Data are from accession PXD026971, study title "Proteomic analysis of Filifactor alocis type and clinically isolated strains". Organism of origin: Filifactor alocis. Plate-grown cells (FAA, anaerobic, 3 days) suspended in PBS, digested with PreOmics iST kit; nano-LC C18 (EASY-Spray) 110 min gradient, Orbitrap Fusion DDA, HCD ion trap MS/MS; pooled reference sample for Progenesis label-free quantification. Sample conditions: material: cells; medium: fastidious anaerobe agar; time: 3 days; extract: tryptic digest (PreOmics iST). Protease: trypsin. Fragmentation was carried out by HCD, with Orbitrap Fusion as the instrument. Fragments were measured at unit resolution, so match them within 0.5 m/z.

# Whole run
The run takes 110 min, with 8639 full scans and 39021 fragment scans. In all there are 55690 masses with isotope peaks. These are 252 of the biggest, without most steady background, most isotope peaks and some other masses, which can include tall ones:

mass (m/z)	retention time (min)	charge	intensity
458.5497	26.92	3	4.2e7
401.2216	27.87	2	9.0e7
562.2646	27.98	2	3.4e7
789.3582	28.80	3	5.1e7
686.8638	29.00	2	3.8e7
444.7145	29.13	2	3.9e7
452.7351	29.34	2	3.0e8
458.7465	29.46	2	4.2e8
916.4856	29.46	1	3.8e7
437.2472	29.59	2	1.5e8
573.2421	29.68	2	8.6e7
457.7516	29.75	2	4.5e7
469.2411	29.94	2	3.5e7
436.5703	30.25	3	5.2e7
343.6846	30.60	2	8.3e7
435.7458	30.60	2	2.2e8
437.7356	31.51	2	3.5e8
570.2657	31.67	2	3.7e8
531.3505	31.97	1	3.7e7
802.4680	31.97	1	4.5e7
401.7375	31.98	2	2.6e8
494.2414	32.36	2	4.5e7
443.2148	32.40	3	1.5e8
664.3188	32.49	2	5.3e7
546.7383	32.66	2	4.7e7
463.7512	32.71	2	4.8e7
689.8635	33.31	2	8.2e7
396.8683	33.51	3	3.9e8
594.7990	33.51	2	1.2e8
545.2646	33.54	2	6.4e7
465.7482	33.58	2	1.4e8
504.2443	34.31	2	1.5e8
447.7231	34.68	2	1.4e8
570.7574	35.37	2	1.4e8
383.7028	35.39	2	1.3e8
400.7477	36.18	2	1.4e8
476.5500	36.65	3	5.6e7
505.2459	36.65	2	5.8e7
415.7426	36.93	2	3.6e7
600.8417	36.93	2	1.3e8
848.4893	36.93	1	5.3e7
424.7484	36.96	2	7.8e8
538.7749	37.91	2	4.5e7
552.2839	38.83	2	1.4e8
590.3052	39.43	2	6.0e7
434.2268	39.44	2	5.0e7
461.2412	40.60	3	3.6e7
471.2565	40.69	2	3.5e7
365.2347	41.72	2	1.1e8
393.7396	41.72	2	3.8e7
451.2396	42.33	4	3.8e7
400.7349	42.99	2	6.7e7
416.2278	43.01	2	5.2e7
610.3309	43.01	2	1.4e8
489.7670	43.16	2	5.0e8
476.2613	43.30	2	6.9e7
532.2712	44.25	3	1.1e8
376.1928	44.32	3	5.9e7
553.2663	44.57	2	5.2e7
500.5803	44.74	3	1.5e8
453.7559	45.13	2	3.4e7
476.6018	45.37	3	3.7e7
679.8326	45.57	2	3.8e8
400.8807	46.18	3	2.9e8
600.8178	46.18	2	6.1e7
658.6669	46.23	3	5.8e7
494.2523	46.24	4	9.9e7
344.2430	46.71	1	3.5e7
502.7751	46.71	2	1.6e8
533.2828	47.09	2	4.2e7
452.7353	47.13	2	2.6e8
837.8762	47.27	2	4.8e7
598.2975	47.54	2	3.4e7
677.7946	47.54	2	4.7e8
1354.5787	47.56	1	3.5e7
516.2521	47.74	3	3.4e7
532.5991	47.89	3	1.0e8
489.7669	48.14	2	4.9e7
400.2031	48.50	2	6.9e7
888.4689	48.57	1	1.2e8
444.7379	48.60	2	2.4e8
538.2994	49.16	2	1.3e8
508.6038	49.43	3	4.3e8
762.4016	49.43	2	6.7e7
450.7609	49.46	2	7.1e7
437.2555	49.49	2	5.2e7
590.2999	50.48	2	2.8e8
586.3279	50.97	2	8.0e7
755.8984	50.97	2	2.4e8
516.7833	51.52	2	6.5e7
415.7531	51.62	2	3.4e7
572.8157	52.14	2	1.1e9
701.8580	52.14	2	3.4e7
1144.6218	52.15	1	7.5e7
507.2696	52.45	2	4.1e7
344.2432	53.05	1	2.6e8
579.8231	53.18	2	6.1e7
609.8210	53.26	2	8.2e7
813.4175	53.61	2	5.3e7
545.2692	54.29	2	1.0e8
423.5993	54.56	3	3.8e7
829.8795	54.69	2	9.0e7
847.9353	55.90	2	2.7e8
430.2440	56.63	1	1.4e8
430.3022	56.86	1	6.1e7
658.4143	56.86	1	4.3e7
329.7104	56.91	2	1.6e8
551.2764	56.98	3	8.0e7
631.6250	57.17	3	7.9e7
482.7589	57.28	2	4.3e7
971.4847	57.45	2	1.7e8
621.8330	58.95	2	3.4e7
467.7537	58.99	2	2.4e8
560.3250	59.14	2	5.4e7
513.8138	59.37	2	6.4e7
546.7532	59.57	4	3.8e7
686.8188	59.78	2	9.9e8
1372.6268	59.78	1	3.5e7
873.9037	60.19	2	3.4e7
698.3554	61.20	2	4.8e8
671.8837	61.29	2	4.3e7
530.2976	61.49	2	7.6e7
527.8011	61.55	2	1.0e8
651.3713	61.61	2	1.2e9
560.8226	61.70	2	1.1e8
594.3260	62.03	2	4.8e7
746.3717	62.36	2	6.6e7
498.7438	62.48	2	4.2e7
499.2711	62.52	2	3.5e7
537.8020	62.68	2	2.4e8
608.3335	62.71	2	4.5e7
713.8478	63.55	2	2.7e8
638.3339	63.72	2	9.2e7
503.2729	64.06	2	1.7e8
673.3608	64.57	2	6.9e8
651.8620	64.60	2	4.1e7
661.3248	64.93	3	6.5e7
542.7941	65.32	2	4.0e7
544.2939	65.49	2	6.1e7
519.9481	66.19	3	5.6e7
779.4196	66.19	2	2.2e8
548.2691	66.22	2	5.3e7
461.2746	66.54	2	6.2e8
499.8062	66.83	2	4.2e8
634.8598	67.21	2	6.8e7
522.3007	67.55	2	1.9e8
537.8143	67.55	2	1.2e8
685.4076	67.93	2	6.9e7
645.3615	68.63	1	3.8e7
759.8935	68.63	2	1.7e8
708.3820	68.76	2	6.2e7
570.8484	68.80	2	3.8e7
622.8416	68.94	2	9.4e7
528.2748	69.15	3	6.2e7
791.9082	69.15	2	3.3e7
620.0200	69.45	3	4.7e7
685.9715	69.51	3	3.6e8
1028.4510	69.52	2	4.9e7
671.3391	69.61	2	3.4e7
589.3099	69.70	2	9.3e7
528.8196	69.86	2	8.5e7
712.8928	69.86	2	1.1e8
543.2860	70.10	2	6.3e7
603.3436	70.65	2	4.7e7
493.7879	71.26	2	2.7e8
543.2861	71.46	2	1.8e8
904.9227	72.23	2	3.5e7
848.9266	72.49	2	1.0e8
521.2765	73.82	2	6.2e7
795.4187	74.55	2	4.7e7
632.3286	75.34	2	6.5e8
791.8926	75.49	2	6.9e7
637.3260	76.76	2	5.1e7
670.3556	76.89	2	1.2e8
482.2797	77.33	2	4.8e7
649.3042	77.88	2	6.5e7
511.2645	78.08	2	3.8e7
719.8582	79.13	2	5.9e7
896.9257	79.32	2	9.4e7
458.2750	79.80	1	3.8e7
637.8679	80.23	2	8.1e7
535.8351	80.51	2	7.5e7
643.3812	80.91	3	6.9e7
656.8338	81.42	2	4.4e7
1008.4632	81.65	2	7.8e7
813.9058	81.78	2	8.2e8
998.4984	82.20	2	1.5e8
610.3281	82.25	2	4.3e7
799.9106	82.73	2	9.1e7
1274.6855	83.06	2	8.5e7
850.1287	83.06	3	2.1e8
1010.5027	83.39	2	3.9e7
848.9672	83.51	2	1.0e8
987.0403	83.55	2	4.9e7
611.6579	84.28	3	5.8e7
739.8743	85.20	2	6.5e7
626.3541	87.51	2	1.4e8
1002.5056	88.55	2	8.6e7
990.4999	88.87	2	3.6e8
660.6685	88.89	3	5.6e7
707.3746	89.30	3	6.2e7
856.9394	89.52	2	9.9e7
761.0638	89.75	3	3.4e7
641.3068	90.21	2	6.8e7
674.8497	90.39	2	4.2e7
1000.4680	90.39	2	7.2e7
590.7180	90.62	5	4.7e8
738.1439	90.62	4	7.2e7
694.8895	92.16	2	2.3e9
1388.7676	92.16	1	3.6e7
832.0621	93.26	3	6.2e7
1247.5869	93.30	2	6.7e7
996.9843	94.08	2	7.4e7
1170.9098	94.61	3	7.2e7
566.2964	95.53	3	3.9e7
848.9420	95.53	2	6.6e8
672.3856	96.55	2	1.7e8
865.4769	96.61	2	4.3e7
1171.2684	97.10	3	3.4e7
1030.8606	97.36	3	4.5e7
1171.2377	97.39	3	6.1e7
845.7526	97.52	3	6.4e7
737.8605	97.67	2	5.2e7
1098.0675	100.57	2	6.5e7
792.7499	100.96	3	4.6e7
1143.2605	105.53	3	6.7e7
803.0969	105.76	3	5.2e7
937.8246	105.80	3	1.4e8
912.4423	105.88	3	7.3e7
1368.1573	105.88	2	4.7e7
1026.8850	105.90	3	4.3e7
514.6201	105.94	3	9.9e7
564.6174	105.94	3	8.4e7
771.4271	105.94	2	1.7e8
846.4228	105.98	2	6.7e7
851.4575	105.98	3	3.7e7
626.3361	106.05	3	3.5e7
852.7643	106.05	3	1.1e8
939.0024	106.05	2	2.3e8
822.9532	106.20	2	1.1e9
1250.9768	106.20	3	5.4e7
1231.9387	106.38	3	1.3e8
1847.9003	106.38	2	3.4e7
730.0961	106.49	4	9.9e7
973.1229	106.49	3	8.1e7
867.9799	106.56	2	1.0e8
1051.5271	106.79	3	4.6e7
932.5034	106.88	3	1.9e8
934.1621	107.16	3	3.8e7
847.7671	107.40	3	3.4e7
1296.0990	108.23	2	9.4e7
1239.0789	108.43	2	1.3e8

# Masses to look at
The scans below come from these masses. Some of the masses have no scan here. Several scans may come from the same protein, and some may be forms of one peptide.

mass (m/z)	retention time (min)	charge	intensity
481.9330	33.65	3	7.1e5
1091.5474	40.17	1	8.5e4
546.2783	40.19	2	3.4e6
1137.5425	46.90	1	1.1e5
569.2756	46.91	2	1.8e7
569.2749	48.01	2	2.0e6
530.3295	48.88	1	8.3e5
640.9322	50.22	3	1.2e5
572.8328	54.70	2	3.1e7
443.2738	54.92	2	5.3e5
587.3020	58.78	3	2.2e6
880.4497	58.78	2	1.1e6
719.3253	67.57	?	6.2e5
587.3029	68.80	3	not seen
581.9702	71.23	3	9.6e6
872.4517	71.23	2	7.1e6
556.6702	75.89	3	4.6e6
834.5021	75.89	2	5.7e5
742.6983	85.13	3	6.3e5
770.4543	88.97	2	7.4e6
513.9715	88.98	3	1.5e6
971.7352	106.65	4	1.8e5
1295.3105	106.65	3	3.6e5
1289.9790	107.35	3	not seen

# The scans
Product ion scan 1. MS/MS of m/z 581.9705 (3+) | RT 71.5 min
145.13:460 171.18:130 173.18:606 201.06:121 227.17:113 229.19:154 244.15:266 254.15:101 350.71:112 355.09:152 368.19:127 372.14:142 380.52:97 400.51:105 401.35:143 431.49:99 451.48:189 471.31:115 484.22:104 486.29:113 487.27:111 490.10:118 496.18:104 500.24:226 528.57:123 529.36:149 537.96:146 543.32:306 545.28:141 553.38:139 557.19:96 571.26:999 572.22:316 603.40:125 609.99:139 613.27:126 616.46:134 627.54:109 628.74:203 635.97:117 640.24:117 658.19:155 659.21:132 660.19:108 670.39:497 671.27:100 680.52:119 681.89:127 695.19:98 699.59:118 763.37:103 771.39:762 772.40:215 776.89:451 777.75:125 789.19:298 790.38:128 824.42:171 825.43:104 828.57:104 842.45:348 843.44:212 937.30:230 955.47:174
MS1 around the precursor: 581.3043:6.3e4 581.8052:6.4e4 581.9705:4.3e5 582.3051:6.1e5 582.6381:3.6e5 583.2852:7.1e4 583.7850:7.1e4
Explained peaks:
244.15	y(2)
372.14	y(3)
500.24	y(4)
571.26	y(5)
670.39	y(6)
771.39	y(7)
842.45	y(8)
173.18	b(2)
658.19	b(7)
537.96	b(11)^2
254.15	b(3)-18
640.24	b(7)-18
145.13	a(2)
955.47	y(9) or b(10)-18
572.22	y(5) 13C
671.27	y(6) 13C
772.40	y(7) 13C
843.44	y(8) 13C
Possible sequences:
1) TAVEAGEMLATVAQQPK (confidence 99%)

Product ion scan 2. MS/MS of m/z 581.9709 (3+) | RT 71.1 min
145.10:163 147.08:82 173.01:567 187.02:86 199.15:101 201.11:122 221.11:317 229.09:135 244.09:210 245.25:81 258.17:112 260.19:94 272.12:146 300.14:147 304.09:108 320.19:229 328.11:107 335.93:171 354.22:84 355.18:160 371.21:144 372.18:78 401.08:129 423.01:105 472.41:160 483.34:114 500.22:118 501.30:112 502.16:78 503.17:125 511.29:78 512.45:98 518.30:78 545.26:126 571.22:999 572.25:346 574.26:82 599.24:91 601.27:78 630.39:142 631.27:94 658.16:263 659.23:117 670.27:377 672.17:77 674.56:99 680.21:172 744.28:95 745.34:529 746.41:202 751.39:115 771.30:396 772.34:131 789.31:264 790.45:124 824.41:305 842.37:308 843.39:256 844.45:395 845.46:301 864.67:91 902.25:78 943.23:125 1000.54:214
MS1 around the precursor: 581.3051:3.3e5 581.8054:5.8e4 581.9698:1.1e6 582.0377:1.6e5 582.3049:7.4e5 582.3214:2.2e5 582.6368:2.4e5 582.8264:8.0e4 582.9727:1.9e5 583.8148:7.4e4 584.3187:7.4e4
The same precursor as scan 1 and at about the same time. Recurring here: that scan's b(7), y(2), y(3), y(4), y(5), y(6), y(7) and y(8).
Explained peaks:
147.08	y(1)
244.09	y(2)
372.18	y(3)
500.22	y(4)
571.22	y(5)
670.27	y(6)
771.30	y(7)
842.37	y(8)
672.17	y(13)^2
173.01	b(2)
272.12	b(3)
401.08	b(4)
658.16	b(7)
789.31	b(8)
902.25	b(9)
511.29	b(6)-18
145.10	a(2)
572.25	y(5) 13C
659.23	b(7) 13C
772.34	y(7) 13C
790.45	b(8) 13C
Possible sequences:
1) TAVEAGEMLATVAQQPK (confidence 99%)

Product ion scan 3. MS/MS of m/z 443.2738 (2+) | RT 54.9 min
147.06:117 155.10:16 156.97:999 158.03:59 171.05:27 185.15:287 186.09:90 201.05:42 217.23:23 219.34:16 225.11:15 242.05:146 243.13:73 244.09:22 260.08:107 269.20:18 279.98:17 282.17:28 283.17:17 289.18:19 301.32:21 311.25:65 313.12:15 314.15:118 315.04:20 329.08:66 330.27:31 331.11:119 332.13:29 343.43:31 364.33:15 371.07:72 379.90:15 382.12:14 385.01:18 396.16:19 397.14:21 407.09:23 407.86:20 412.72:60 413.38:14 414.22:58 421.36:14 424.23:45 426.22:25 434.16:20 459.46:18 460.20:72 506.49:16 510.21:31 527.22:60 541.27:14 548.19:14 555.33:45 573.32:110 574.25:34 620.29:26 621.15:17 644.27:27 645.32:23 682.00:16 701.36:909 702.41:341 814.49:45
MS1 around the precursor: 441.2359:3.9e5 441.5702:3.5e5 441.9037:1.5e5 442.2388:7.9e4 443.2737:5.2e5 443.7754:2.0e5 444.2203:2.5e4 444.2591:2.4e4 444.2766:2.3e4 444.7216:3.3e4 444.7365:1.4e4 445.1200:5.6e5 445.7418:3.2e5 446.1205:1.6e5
Explained peaks:
147.06	y(1)
260.08	y(2)
331.11	y(3)
460.20	y(4)
573.32	y(5)
644.27	y(6)
701.36	y(7)
814.49	y(8)
185.15	b(2)
242.05	b(3)
426.22	b(5)
314.15	y(3)-17
156.97	a(2)
527.22	a(6)
574.25	y(5) 13C
702.41	y(7) 13C
Possible sequences:
1) ALGALEAIK (confidence 99%)

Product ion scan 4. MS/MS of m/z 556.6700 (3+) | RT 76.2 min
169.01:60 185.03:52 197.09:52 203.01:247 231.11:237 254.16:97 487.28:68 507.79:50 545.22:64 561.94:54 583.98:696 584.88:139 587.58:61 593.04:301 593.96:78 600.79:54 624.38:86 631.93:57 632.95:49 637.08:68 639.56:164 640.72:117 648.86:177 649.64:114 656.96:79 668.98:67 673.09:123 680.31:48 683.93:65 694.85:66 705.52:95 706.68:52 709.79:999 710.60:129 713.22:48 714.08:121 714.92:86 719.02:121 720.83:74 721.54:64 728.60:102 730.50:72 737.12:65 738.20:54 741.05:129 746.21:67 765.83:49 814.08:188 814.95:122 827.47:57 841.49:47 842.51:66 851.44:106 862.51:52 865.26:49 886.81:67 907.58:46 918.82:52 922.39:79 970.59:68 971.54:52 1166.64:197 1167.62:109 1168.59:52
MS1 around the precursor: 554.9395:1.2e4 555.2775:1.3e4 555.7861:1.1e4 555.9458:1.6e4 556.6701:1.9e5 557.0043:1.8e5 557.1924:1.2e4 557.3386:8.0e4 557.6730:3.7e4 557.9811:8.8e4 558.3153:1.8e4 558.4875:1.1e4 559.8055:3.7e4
Explained peaks:
487.28	y(4)
728.60	y(6)
841.49	y(7)
970.59	y(8)
1166.64	y(10)
583.98	y(10)^2
683.93	y(12)^2
231.11	b(2)
827.47	b(8)
203.01	a(2)
971.54	y(8) 13C
1167.62	y(10) 13C
Possible sequences:
1) TEASIPVELQLIVKK (confidence 99%)

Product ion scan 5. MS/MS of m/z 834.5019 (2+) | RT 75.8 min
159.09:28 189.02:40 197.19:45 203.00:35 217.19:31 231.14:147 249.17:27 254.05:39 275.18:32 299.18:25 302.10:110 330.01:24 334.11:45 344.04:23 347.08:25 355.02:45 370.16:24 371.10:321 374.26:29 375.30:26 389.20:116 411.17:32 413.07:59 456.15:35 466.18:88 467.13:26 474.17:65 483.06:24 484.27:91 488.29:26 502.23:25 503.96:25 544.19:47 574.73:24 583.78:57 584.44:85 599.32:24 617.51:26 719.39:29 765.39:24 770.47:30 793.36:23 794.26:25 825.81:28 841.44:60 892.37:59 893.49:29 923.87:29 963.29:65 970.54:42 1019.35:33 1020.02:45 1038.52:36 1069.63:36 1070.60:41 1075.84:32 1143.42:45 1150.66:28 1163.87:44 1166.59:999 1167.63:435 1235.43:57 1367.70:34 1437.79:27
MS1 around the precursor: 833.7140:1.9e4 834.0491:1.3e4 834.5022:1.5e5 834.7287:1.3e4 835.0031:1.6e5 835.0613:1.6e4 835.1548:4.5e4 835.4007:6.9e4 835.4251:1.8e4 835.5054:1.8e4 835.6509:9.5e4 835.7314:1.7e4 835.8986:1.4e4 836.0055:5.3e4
The same neutral mass as scan 4, at another charge and at about the same time. Recurring here: scan 4's b(2), y(7), y(8), y(10) and y(10)^2.
Explained peaks:
275.18	y(2)
374.26	y(3)
841.44	y(7)
970.54	y(8)
1069.63	y(9)
1166.59	y(10)
583.78	y(10)^2
1437.79	y(13)
719.39	y(13)^2
231.14	b(2)
302.10	b(3)
389.20	b(4)
502.23	b(5)
599.32	b(6)
371.10	b(4)-18
484.27	b(5)-18
203.00	a(2)
474.17	a(5)
1167.63	y(10) 13C
Possible sequences:
1) TEASIPVELQLIVKK (confidence 99%)

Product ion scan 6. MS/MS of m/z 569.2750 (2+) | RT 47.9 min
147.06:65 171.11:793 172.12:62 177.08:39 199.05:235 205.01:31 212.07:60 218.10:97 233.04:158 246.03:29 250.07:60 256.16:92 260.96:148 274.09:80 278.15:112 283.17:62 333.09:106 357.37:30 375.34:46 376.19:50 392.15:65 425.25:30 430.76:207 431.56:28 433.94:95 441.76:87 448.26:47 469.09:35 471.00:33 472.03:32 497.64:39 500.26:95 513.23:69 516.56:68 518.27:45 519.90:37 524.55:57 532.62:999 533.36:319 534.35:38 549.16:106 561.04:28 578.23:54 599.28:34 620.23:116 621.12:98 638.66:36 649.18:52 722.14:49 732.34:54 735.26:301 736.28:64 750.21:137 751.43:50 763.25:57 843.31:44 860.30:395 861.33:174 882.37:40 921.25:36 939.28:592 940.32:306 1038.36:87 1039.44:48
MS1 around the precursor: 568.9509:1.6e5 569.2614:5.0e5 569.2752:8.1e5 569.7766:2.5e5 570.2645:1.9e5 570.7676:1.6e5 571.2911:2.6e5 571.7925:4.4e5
Explained peaks:
147.06	y(1)
218.10	y(2)
333.09	y(3)
448.26	y(4)
549.16	y(5)
620.23	y(6)
735.26	y(7)
882.37	y(8)
441.76	y(8)^2
939.28	y(9)
1038.36	y(10)
199.05	b(2)
256.16	b(3)
518.27	b(5)
921.25	y(9)-18
500.26	b(5)-18
171.11	a(2)
736.28	y(7) 13C
940.32	y(9) 13C
1039.44	y(10) 13C
Possible sequences:
1) VVGFDATDDAK (confidence 99%)

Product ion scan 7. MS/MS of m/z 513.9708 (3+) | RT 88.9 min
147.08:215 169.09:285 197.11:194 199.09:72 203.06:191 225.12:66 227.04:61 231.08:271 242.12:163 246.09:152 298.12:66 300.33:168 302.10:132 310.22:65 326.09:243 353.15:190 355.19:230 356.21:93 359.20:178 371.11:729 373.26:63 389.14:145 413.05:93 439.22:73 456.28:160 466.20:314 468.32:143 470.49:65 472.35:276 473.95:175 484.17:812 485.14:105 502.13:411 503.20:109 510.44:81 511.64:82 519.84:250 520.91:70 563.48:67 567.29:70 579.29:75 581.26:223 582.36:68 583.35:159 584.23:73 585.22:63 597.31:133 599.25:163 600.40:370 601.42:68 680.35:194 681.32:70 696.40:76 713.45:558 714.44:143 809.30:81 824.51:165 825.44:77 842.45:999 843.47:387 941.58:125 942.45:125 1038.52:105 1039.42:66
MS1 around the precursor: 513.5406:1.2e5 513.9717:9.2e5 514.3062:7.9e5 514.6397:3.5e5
Relative to scan 4, this peptide measures about 128.10 Da lighter. Recurring here: that scan's b(2). Moved by the same mass: scan 4's y(4) to 359.20 (y(3) here), y(6) to 600.40 (y(5) here), y(7) to 713.45 (y(6) here), y(8) to 842.45 (y(7) here), y(10) to 1038.52 (y(9) here).
Explained peaks:
147.08	y(1)
246.09	y(2)
359.20	y(3)
472.35	y(4)
600.40	y(5)
713.45	y(6)
842.45	y(7)
941.58	y(8)
1038.52	y(9)
519.84	y(9)^2
231.08	b(2)
302.10	b(3)
389.14	b(4)
502.13	b(5)
599.25	b(6)
583.35	y(5)-17
696.40	y(6)-17
824.51	y(7)-18
567.29	y(10)-18^2
371.11	b(4)-18
484.17	b(5)-18
581.26	b(6)-18
680.35	b(7)-18
203.06	a(2)
485.14	b(5)-18 13C
503.20	b(5) 13C
584.23	y(5)-17 13C
601.42	y(5) 13C
681.32	b(7)-18 13C
714.44	y(6) 13C
843.47	y(7) 13C
1039.42	y(9) 13C
Possible sequences:
1) TEASIPVELQLIVK (confidence 99%)

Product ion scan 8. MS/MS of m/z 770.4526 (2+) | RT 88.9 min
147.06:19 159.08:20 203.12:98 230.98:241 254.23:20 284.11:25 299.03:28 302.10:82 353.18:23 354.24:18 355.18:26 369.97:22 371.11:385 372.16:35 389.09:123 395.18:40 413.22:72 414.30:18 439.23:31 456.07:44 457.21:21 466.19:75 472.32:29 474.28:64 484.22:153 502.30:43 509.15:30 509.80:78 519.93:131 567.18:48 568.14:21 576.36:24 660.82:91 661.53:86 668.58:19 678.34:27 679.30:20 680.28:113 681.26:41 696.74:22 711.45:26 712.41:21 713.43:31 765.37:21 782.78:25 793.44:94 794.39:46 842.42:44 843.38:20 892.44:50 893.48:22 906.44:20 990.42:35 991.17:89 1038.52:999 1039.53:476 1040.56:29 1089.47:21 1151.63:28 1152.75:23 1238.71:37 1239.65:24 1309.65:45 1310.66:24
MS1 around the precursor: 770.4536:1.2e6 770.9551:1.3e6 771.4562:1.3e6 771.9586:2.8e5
The same neutral mass as scan 7, in a different charge state and at about the same time. The peaks in common include scan 7's b(4), b(5), y(1), y(4), y(6), y(7), y(9) and y(9)^2.
Explained peaks:
147.06	y(1)
472.32	y(4)
713.43	y(6)
842.42	y(7)
1038.52	y(9)
519.93	y(9)^2
1151.63	y(10)
576.36	y(10)^2
1238.71	y(11)
1309.65	y(12)
230.98	b(2)
302.10	b(3)
389.09	b(4)
502.30	b(5)
284.11	b(3)-18
371.11	b(4)-18
484.22	b(5)-18
680.28	b(7)-18
203.12	a(2)
474.28	a(5)
372.16	b(4)-18 13C
681.26	b(7)-18 13C
843.38	y(7) 13C
1039.53	y(9) 13C
1152.75	y(10) 13C
1239.65	y(11) 13C
1310.66	y(12) 13C
Possible sequences:
1) TEASIPVELQLIVK (confidence 99%)

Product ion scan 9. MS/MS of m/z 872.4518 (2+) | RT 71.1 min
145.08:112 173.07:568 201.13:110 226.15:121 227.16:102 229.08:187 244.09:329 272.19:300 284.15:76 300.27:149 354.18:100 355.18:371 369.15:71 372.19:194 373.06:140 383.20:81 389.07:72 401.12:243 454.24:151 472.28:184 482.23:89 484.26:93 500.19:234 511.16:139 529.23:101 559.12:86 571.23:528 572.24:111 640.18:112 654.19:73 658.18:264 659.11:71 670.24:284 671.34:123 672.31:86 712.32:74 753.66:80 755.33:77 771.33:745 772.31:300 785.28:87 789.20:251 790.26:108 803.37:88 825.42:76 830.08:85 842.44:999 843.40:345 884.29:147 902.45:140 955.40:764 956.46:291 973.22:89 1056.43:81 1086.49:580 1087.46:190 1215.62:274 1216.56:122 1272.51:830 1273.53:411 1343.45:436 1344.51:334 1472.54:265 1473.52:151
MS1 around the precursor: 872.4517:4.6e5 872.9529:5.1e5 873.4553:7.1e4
The same neutral mass as scan 1, in a different charge state and at about the same time. Recurring here: that scan's b(2), b(7), y(3), y(4), y(5), y(6), y(7) and y(8).
Explained peaks:
372.19	y(3)
500.19	y(4)
571.23	y(5)
670.24	y(6)
771.33	y(7)
842.44	y(8)
955.40	y(9)
1086.49	y(10)
1215.62	y(11)
1272.51	y(12)
1343.45	y(13)
1472.54	y(14)
173.07	b(2)
272.19	b(3)
401.12	b(4)
472.28	b(5)
529.23	b(6)
658.18	b(7)
789.20	b(8)
902.45	b(9)
973.22	b(10)
226.15	y(2)-18
354.18	y(3)-18
482.23	y(4)-18
825.42	y(8)-17
383.20	b(4)-18
454.24	b(5)-18
511.16	b(6)-18
640.18	b(7)-18
884.29	b(9)-18
1056.43	b(11)-18
145.08	a(2)
244.09	y(2) or a(3)
572.24	y(5) 13C
659.11	b(7) 13C
671.34	y(6) 13C
772.31	y(7) 13C
790.26	b(8) 13C
843.40	y(8) 13C
956.46	y(9) 13C
1087.46	y(10) 13C
1216.56	y(11) 13C
1273.53	y(12) 13C
1344.51	y(13) 13C
1473.52	y(14) 13C
Possible sequences:
1) TAVEAGEMLATVAQQPK (confidence 99%)

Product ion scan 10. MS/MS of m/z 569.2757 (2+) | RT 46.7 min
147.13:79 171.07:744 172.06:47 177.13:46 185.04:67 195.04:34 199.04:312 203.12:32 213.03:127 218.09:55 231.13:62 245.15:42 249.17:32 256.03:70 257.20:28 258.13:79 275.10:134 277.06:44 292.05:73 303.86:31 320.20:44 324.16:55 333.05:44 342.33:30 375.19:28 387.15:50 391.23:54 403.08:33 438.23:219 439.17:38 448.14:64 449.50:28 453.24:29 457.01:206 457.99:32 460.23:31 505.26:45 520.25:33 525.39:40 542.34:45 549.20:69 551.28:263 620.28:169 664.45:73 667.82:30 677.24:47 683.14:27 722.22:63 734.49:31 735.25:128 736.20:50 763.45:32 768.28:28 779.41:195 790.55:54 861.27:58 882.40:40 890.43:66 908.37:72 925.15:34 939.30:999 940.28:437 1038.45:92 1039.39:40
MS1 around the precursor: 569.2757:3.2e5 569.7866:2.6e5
The same precursor as scan 6. The peaks in common include scan 6's y(3), y(4), y(5), y(6), y(7), y(8), y(9) and y(10).
Explained peaks:
147.13	y(1)
218.09	y(2)
333.05	y(3)
448.14	y(4)
549.20	y(5)
275.10	y(5)^2
620.28	y(6)
735.25	y(7)
882.40	y(8)
939.30	y(9)
1038.45	y(10)
199.04	b(2)
256.03	b(3)
403.08	b(4)
171.07	a(2)
375.19	a(4)
736.20	y(7) 13C
940.28	y(9) 13C
1039.39	y(10) 13C
Possible sequences:
1) VVGFDATDDAK (confidence 99%)

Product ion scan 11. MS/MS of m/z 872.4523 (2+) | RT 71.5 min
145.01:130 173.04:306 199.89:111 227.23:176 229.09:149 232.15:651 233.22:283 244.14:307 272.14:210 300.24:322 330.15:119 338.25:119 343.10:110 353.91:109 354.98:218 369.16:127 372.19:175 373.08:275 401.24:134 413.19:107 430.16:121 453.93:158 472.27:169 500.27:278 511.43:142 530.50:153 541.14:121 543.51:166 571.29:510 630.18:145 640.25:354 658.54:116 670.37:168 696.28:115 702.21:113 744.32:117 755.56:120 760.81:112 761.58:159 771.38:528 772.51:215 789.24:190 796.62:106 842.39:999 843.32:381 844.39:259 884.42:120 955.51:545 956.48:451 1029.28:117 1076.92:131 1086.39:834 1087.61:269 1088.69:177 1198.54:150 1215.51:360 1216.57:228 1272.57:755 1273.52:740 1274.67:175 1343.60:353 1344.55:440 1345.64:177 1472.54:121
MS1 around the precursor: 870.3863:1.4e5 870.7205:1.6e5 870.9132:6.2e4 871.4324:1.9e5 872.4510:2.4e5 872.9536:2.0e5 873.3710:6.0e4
Same neutral mass as scan 1, at another charge and at about the same time. Recurring here: that scan's b(2), y(3), y(4), y(5), y(6), y(7) and y(8).
Explained peaks:
372.19	y(3)
500.27	y(4)
571.29	y(5)
670.37	y(6)
771.38	y(7)
842.39	y(8)
955.51	y(9)
1086.39	y(10)
1215.51	y(11)
1272.57	y(12)
1343.60	y(13)
173.04	b(2)
272.14	b(3)
401.24	b(4)
472.27	b(5)
789.24	b(8)
1198.54	y(11)-17
640.25	b(7)-18
884.42	b(9)-18
145.01	a(2)
373.08	a(4)
630.18	a(7)
244.14	y(2) or a(3)
772.51	y(7) 13C
843.32	y(8) 13C
1216.57	y(11) 13C
1273.52	y(12) 13C
Possible sequences:
1) TAVEAGEMLATVAQQPK (confidence 99%)

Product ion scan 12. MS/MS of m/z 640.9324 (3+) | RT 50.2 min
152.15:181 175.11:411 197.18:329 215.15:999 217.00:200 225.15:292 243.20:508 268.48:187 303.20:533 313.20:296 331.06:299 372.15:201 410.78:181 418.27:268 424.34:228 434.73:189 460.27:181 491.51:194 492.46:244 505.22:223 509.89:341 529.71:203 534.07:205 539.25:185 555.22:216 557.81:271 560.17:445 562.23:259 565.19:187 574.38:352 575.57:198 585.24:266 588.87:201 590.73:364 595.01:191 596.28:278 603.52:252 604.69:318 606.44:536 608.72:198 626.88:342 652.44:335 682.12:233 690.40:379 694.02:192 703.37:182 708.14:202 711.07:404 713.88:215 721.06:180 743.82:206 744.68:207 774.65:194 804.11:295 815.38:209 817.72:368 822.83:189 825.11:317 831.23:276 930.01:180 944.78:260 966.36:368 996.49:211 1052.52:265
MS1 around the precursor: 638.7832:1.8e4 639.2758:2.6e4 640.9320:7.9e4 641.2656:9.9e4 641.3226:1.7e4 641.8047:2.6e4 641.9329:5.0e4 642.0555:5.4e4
Explained peaks: nothing assigned
Possible sequences: no reliable match

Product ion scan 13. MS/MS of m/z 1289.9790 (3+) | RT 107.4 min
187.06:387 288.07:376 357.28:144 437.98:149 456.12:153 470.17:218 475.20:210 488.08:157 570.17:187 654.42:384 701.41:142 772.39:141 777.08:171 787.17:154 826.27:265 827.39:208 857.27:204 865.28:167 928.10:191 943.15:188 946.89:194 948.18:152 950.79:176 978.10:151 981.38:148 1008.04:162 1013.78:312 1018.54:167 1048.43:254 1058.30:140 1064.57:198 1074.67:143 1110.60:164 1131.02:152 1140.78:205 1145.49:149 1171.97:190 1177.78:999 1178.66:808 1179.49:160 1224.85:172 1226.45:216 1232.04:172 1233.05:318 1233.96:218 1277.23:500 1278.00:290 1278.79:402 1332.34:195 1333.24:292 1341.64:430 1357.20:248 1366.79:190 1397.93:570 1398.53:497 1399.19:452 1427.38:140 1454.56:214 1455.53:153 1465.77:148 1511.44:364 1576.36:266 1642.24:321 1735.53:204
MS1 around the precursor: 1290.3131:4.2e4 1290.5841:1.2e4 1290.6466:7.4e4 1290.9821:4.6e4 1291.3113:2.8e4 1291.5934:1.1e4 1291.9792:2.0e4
Explained peaks:
701.41	y(7)
1145.49	y(11)
950.79	y(18)^2
1064.57	y(20)^2
1177.78	y(22)^2
1277.23	y(24)^2
1341.64	y(25)^2
1397.93	y(26)^2
1454.56	y(27)^2
1511.44	y(28)^2
288.07	b(3)
488.08	b(5)
1074.67	b(10)
1332.34	y(25)-18^2
470.17	b(5)-18
1008.04	y(19)^2 or y(28)^3
Possible sequences:
1) TEGLSVMENILQAQPEIDAVFAHNDEMALGALEAIK (confidence 90%)

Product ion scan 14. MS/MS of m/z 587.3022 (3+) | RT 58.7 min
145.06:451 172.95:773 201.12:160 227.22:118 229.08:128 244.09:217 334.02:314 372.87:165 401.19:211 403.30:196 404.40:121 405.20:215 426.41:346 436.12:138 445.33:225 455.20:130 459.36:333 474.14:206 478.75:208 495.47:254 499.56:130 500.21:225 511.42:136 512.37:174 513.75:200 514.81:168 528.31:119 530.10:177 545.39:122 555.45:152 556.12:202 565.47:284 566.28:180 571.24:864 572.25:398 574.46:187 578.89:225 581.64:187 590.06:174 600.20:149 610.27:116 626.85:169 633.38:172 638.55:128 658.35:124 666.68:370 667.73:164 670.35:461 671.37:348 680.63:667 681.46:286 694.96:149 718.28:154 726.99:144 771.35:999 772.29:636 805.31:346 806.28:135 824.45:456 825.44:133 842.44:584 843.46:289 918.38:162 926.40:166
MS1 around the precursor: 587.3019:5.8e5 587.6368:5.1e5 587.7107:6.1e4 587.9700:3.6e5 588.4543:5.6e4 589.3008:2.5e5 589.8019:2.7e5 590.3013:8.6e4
Compared with scan 2, this peptide measures about 15.99 Da heavier. Recurring here: that scan's b(4), b(7), y(2), y(4), y(5), y(6), y(7) and y(8). Shifted by that mass, divided by the ion's charge: that scan's b(8) to 805.31, b(9) to 918.38, y(13)^2 to 680.63.
Explained peaks:
244.09	y(2)
500.21	y(4)
571.24	y(5)
670.35	y(6)
771.35	y(7)
842.44	y(8)
478.75	y(9)^2
680.63	y(13)^2
172.95	b(2)
401.19	b(4)
658.35	b(7)
805.31	b(8)
403.30	b(8)^2
918.38	b(9)
694.96	b(14)^2
145.06	a(2)
572.25	y(5) 13C
772.29	y(7) 13C
806.28	b(8) 13C
843.46	y(8) 13C
Possible sequences:
1) TAVEAGEM[Oxidation]LATVAQQPK (confidence 99%)

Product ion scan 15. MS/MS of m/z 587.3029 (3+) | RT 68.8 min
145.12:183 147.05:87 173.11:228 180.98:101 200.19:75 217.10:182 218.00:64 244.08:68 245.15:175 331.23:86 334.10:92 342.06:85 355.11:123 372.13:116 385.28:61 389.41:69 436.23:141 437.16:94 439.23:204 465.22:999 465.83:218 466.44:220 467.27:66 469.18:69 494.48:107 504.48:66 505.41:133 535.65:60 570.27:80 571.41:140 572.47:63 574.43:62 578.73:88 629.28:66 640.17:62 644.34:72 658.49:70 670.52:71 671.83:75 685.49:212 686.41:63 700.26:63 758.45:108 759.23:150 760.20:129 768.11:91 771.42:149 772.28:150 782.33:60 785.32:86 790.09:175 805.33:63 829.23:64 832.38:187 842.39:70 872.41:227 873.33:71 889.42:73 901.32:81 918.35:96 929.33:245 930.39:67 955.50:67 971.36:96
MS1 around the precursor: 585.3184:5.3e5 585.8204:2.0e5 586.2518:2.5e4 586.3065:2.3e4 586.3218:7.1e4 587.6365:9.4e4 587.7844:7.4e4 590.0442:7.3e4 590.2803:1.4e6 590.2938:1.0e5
The same precursor as scan 14, but 10 min later. Recurring here: that scan's b(2), b(7), b(8), b(9), y(5), y(6), y(7) and y(8).
Explained peaks:
147.05	y(1)
372.13	y(3)
571.41	y(5)
670.52	y(6)
771.42	y(7)
842.39	y(8)
955.50	y(9)
173.11	b(2)
658.49	b(7)
805.33	b(8)
918.35	b(9)
759.23	b(15)^2
355.11	y(3)-17
145.12	a(2)
572.47	y(5) 13C
Possible sequences:
1) TAVEAGEM[Oxidation]LATVAQQPK (confidence 99%)

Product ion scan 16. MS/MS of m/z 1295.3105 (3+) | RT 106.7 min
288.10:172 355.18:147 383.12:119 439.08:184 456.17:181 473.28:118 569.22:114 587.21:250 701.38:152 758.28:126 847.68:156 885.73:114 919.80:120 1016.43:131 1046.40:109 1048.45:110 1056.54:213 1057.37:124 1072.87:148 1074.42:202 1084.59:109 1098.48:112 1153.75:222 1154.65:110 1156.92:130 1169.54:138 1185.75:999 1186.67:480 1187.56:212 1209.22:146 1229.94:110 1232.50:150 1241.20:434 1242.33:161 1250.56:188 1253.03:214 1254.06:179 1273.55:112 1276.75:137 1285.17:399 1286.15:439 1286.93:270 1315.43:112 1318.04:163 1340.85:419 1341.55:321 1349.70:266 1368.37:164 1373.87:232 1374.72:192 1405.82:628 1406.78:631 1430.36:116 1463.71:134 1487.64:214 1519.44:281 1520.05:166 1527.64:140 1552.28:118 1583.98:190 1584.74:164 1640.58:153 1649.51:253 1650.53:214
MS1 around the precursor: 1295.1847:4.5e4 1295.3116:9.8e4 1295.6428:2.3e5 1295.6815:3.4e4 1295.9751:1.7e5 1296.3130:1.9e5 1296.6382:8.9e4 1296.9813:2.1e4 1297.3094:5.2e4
Against scan 13, this peptide measures about 15.99 Da heavier. Recurring here: that scan's b(3), b(10) and y(7). Moved by the same mass, divided by the ion's charge: that scan's y(20)^2 to 1072.87, y(22)^2 to 1185.75, y(24)^2 to 1285.17, y(26)^2 to 1405.82, y(28)^2 to 1519.44.
Explained peaks:
701.38	y(7)
1527.64	y(14)
1016.43	y(19)^2
1072.87	y(20)^2
1185.75	y(22)^2
1285.17	y(24)^2
1405.82	y(26)^2
1519.44	y(28)^2
1583.98	y(29)^2
1649.51	y(30)^2
288.10	b(3)
587.21	b(6)
1074.42	b(10)
1315.43	b(12)
383.12	b(4)-18
569.22	b(6)-18
1169.54	b(11)-18
1046.40	a(10)
1056.54	b(10)-18 or y(29)^3
1276.75	y(12) or y(24)-17^2
Possible sequences:
1) TEGLSVMENILQAQPEIDAVFAHNDEM[Oxidation]ALGALEAIK (confidence 90%)

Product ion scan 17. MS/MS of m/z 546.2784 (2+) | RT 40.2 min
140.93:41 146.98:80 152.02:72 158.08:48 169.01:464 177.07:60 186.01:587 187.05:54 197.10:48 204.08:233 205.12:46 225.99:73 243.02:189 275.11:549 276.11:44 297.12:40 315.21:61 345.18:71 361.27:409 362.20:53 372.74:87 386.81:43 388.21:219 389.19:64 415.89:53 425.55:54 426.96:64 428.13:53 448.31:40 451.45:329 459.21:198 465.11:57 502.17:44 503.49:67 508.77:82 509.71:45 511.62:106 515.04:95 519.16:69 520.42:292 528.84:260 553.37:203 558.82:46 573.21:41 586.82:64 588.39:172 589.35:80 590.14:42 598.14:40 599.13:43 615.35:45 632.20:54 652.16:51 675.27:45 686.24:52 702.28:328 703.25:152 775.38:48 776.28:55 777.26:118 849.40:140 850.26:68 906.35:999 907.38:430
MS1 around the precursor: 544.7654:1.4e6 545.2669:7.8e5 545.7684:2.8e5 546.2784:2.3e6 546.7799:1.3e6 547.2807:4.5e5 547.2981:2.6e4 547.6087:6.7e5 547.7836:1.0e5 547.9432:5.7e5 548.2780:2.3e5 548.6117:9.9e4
Explained peaks:
146.98	y(1)
204.08	y(2)
275.11	y(3)
388.21	y(4)
459.21	y(5)
588.39	y(6)
702.28	y(7)
849.40	y(8)
906.35	y(9)
186.01	b(2)
243.02	b(3)
508.77	y(10)-18^2
169.01	b(2)-17
225.99	b(3)-17
686.24	b(7)-18
158.08	a(2)
389.19	y(4) 13C
589.35	y(6) 13C
703.25	y(7) 13C
850.26	y(8) 13C
907.38	y(9) 13C
Possible sequences:
1) GQGFNEAIAGK (confidence 99%)

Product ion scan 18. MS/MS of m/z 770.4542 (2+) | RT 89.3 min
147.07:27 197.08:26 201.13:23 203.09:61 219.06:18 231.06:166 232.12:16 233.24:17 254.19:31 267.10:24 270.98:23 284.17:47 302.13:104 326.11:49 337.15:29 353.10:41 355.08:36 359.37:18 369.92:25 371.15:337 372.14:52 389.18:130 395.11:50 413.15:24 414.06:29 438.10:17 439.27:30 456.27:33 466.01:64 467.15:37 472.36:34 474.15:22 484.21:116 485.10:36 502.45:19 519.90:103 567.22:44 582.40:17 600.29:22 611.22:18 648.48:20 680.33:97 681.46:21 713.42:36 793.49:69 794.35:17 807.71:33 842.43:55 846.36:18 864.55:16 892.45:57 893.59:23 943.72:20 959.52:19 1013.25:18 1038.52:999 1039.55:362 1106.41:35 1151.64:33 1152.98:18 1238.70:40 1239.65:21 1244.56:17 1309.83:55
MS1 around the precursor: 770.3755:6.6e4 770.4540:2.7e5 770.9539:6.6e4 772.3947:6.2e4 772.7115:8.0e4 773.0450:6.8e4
The same precursor as scan 8 and at about the same time. Recurring here: scan 8's y(4), y(6), y(7), y(9), y(9)^2, y(10), y(11) and y(12).
Explained peaks:
147.07	y(1)
472.36	y(4)
600.29	y(5)
713.42	y(6)
842.43	y(7)
1038.52	y(9)
519.90	y(9)^2
1151.64	y(10)
1238.70	y(11)
1309.83	y(12)
231.06	b(2)
302.13	b(3)
389.18	b(4)
582.40	y(5)-18
284.17	b(3)-18
371.15	b(4)-18
484.21	b(5)-18
680.33	b(7)-18
203.09	a(2)
474.15	a(5)
485.10	b(5)-18 13C
681.46	b(7)-18 13C
1039.55	y(9) 13C
1239.65	y(11) 13C
Possible sequences:
1) TEASIPVELQLIVK (confidence 99%)

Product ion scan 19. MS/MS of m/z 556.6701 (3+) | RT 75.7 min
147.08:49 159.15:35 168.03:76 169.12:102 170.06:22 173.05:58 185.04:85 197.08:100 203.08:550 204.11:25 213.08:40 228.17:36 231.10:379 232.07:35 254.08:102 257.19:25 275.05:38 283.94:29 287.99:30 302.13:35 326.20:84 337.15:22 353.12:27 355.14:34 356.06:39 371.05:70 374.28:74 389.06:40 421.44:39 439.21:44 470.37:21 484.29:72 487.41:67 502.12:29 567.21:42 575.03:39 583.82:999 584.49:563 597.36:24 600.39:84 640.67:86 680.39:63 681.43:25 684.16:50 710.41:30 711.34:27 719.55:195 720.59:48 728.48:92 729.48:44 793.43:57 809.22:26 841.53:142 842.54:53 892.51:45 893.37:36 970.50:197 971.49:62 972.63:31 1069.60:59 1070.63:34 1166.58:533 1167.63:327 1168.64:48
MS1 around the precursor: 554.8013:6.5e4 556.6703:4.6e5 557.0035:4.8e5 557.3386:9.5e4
The same precursor as scan 4 and at about the same time. Recurring here: that scan's b(2), y(4), y(6), y(7), y(8), y(10), y(10)^2 and y(12)^2.
Explained peaks:
147.08	y(1)
275.05	y(2)
374.28	y(3)
487.41	y(4)
600.39	y(5)
728.48	y(6)
841.53	y(7)
970.50	y(8)
1069.60	y(9)
1166.58	y(10)
583.82	y(10)^2
640.67	y(11)^2
684.16	y(12)^2
719.55	y(13)^2
231.10	b(2)
302.13	b(3)
389.06	b(4)
502.12	b(5)
257.19	y(2)-18
213.08	b(2)-18
371.05	b(4)-18
484.29	b(5)-18
203.08	a(2)
729.48	y(6) 13C
842.54	y(7) 13C
971.49	y(8) 13C
1070.63	y(9) 13C
1167.63	y(10) 13C
Possible sequences:
1) TEASIPVELQLIVKK (confidence 99%)

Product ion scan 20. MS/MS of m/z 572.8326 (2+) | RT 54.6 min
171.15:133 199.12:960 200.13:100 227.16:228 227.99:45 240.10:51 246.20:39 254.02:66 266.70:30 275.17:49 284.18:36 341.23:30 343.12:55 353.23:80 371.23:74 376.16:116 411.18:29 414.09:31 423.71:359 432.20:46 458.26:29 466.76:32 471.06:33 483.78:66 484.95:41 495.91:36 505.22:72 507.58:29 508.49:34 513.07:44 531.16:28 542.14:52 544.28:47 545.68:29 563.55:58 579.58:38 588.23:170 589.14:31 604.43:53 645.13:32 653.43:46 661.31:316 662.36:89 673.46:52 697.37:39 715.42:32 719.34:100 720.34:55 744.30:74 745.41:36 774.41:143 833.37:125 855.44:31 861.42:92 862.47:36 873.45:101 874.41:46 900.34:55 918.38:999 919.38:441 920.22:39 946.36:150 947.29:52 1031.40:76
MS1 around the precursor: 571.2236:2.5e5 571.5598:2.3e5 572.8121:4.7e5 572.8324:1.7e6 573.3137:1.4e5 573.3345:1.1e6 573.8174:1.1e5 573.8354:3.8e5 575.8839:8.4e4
Explained peaks:
275.17	y(3)
376.16	y(4)
505.22	y(5)
604.43	y(6)
661.31	y(7)
774.41	y(8)
861.42	y(9)
918.38	y(10)
227.16	b(2)
284.18	b(3)
371.23	b(4)
900.34	y(10)-18
353.23	b(4)-18
199.12	a(2)
343.12	a(4)
662.36	y(7) 13C
862.47	y(9) 13C
919.38	y(10) 13C
Possible sequences:
1) LIGSLGVETAGK (confidence 99%)

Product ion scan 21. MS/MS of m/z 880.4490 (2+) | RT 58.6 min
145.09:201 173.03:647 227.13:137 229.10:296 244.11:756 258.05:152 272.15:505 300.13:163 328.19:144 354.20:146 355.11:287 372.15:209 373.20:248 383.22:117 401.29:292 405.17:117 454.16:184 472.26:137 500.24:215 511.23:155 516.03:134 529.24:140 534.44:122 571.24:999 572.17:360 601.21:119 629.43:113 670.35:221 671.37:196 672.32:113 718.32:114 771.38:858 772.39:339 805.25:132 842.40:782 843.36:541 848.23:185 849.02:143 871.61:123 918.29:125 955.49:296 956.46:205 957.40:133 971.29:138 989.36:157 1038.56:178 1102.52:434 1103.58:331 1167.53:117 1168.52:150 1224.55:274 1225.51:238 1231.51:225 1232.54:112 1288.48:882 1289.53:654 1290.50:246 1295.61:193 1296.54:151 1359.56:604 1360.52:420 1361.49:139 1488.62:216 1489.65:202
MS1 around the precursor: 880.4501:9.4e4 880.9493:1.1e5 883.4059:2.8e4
Same neutral mass as scan 14, in a different charge state and at about the same time. Shared peaks include that scan's b(4), b(8), b(9), y(4), y(5), y(6), y(7) and y(8).
Explained peaks:
372.15	y(3)
500.24	y(4)
571.24	y(5)
670.35	y(6)
771.38	y(7)
842.40	y(8)
955.49	y(9)
1102.52	y(10)
1231.51	y(11)
1288.48	y(12)
1359.56	y(13)
1488.62	y(14)
173.03	b(2)
272.15	b(3)
401.29	b(4)
472.26	b(5)
529.24	b(6)
805.25	b(8)
918.29	b(9)
989.36	b(10)
227.13	y(2)-17
354.20	y(3)-18
355.11	y(3)-17
383.22	b(4)-18
454.16	b(5)-18
511.23	b(6)-18
971.29	b(10)-18
145.09	a(2)
373.20	a(4)
244.11	y(2) or a(3)
871.61	precursor-18^2
572.17	y(5) 13C
772.39	y(7) 13C
843.36	y(8) 13C
956.46	y(9) 13C
1103.58	y(10) 13C
1232.54	y(11) 13C
1289.53	y(12) 13C
1360.52	y(13) 13C
1489.65	y(14) 13C
Possible sequences:
1) TAVEAGEM[Oxidation]LATVAQQPK (confidence 99%)

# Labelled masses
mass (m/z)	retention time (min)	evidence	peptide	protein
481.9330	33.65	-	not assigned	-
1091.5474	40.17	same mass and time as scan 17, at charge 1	GQGFNEAIAGK	Sugar-binding domain protein (D6GRT9)
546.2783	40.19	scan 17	GQGFNEAIAGK	Sugar-binding domain protein (D6GRT9)
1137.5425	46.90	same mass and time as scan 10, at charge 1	VVGFDATDDAK	Sugar-binding domain protein (D6GRT9)
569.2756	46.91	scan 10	VVGFDATDDAK	Sugar-binding domain protein (D6GRT9)
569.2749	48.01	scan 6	VVGFDATDDAK	Sugar-binding domain protein (D6GRT9)
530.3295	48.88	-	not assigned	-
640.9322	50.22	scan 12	not assigned	-
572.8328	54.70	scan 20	LIGSLGVETAGK	Sugar-binding domain protein (D6GRT9)
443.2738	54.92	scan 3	ALGALEAIK	Sugar-binding domain protein (D6GRT9)
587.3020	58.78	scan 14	TAVEAGEM[Oxidation]LATVAQQPK	Sugar-binding domain protein (D6GRT9)
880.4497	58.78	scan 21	TAVEAGEM[Oxidation]LATVAQQPK	Sugar-binding domain protein (D6GRT9)
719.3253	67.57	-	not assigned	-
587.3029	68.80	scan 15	TAVEAGEM[Oxidation]LATVAQQPK	Sugar-binding domain protein (D6GRT9)
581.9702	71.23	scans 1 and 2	TAVEAGEMLATVAQQPK	Sugar-binding domain protein (D6GRT9)
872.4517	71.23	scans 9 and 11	TAVEAGEMLATVAQQPK	Sugar-binding domain protein (D6GRT9)
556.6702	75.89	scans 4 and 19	TEASIPVELQLIVKK	Sugar-binding domain protein (D6GRT9)
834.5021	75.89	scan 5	TEASIPVELQLIVKK	Sugar-binding domain protein (D6GRT9)
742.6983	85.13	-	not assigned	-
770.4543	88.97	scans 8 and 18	TEASIPVELQLIVK	Sugar-binding domain protein (D6GRT9)
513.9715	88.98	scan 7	TEASIPVELQLIVK	Sugar-binding domain protein (D6GRT9)
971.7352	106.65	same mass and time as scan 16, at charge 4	TEGLSVMENILQAQPEIDAVFAHNDEM[Oxidation]ALGALEAIK	Sugar-binding domain protein (D6GRT9)
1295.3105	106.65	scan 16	TEGLSVMENILQAQPEIDAVFAHNDEM[Oxidation]ALGALEAIK	Sugar-binding domain protein (D6GRT9)
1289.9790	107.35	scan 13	TEGLSVMENILQAQPEIDAVFAHNDEMALGALEAIK	Sugar-binding domain protein (D6GRT9)

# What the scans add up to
- Scans 1, 2, 3, 4, 5, 6, 7, 8, 9, 10, 11, 13, 14, 15, 16, 17, 18, 19, 20 and 21: 8 peptides of Sugar-binding domain protein (HMPREF0389_00295, D6GRT9). These scans cover residues 178-188, 203-238, 246-285 and 292-306 of its 306 residues.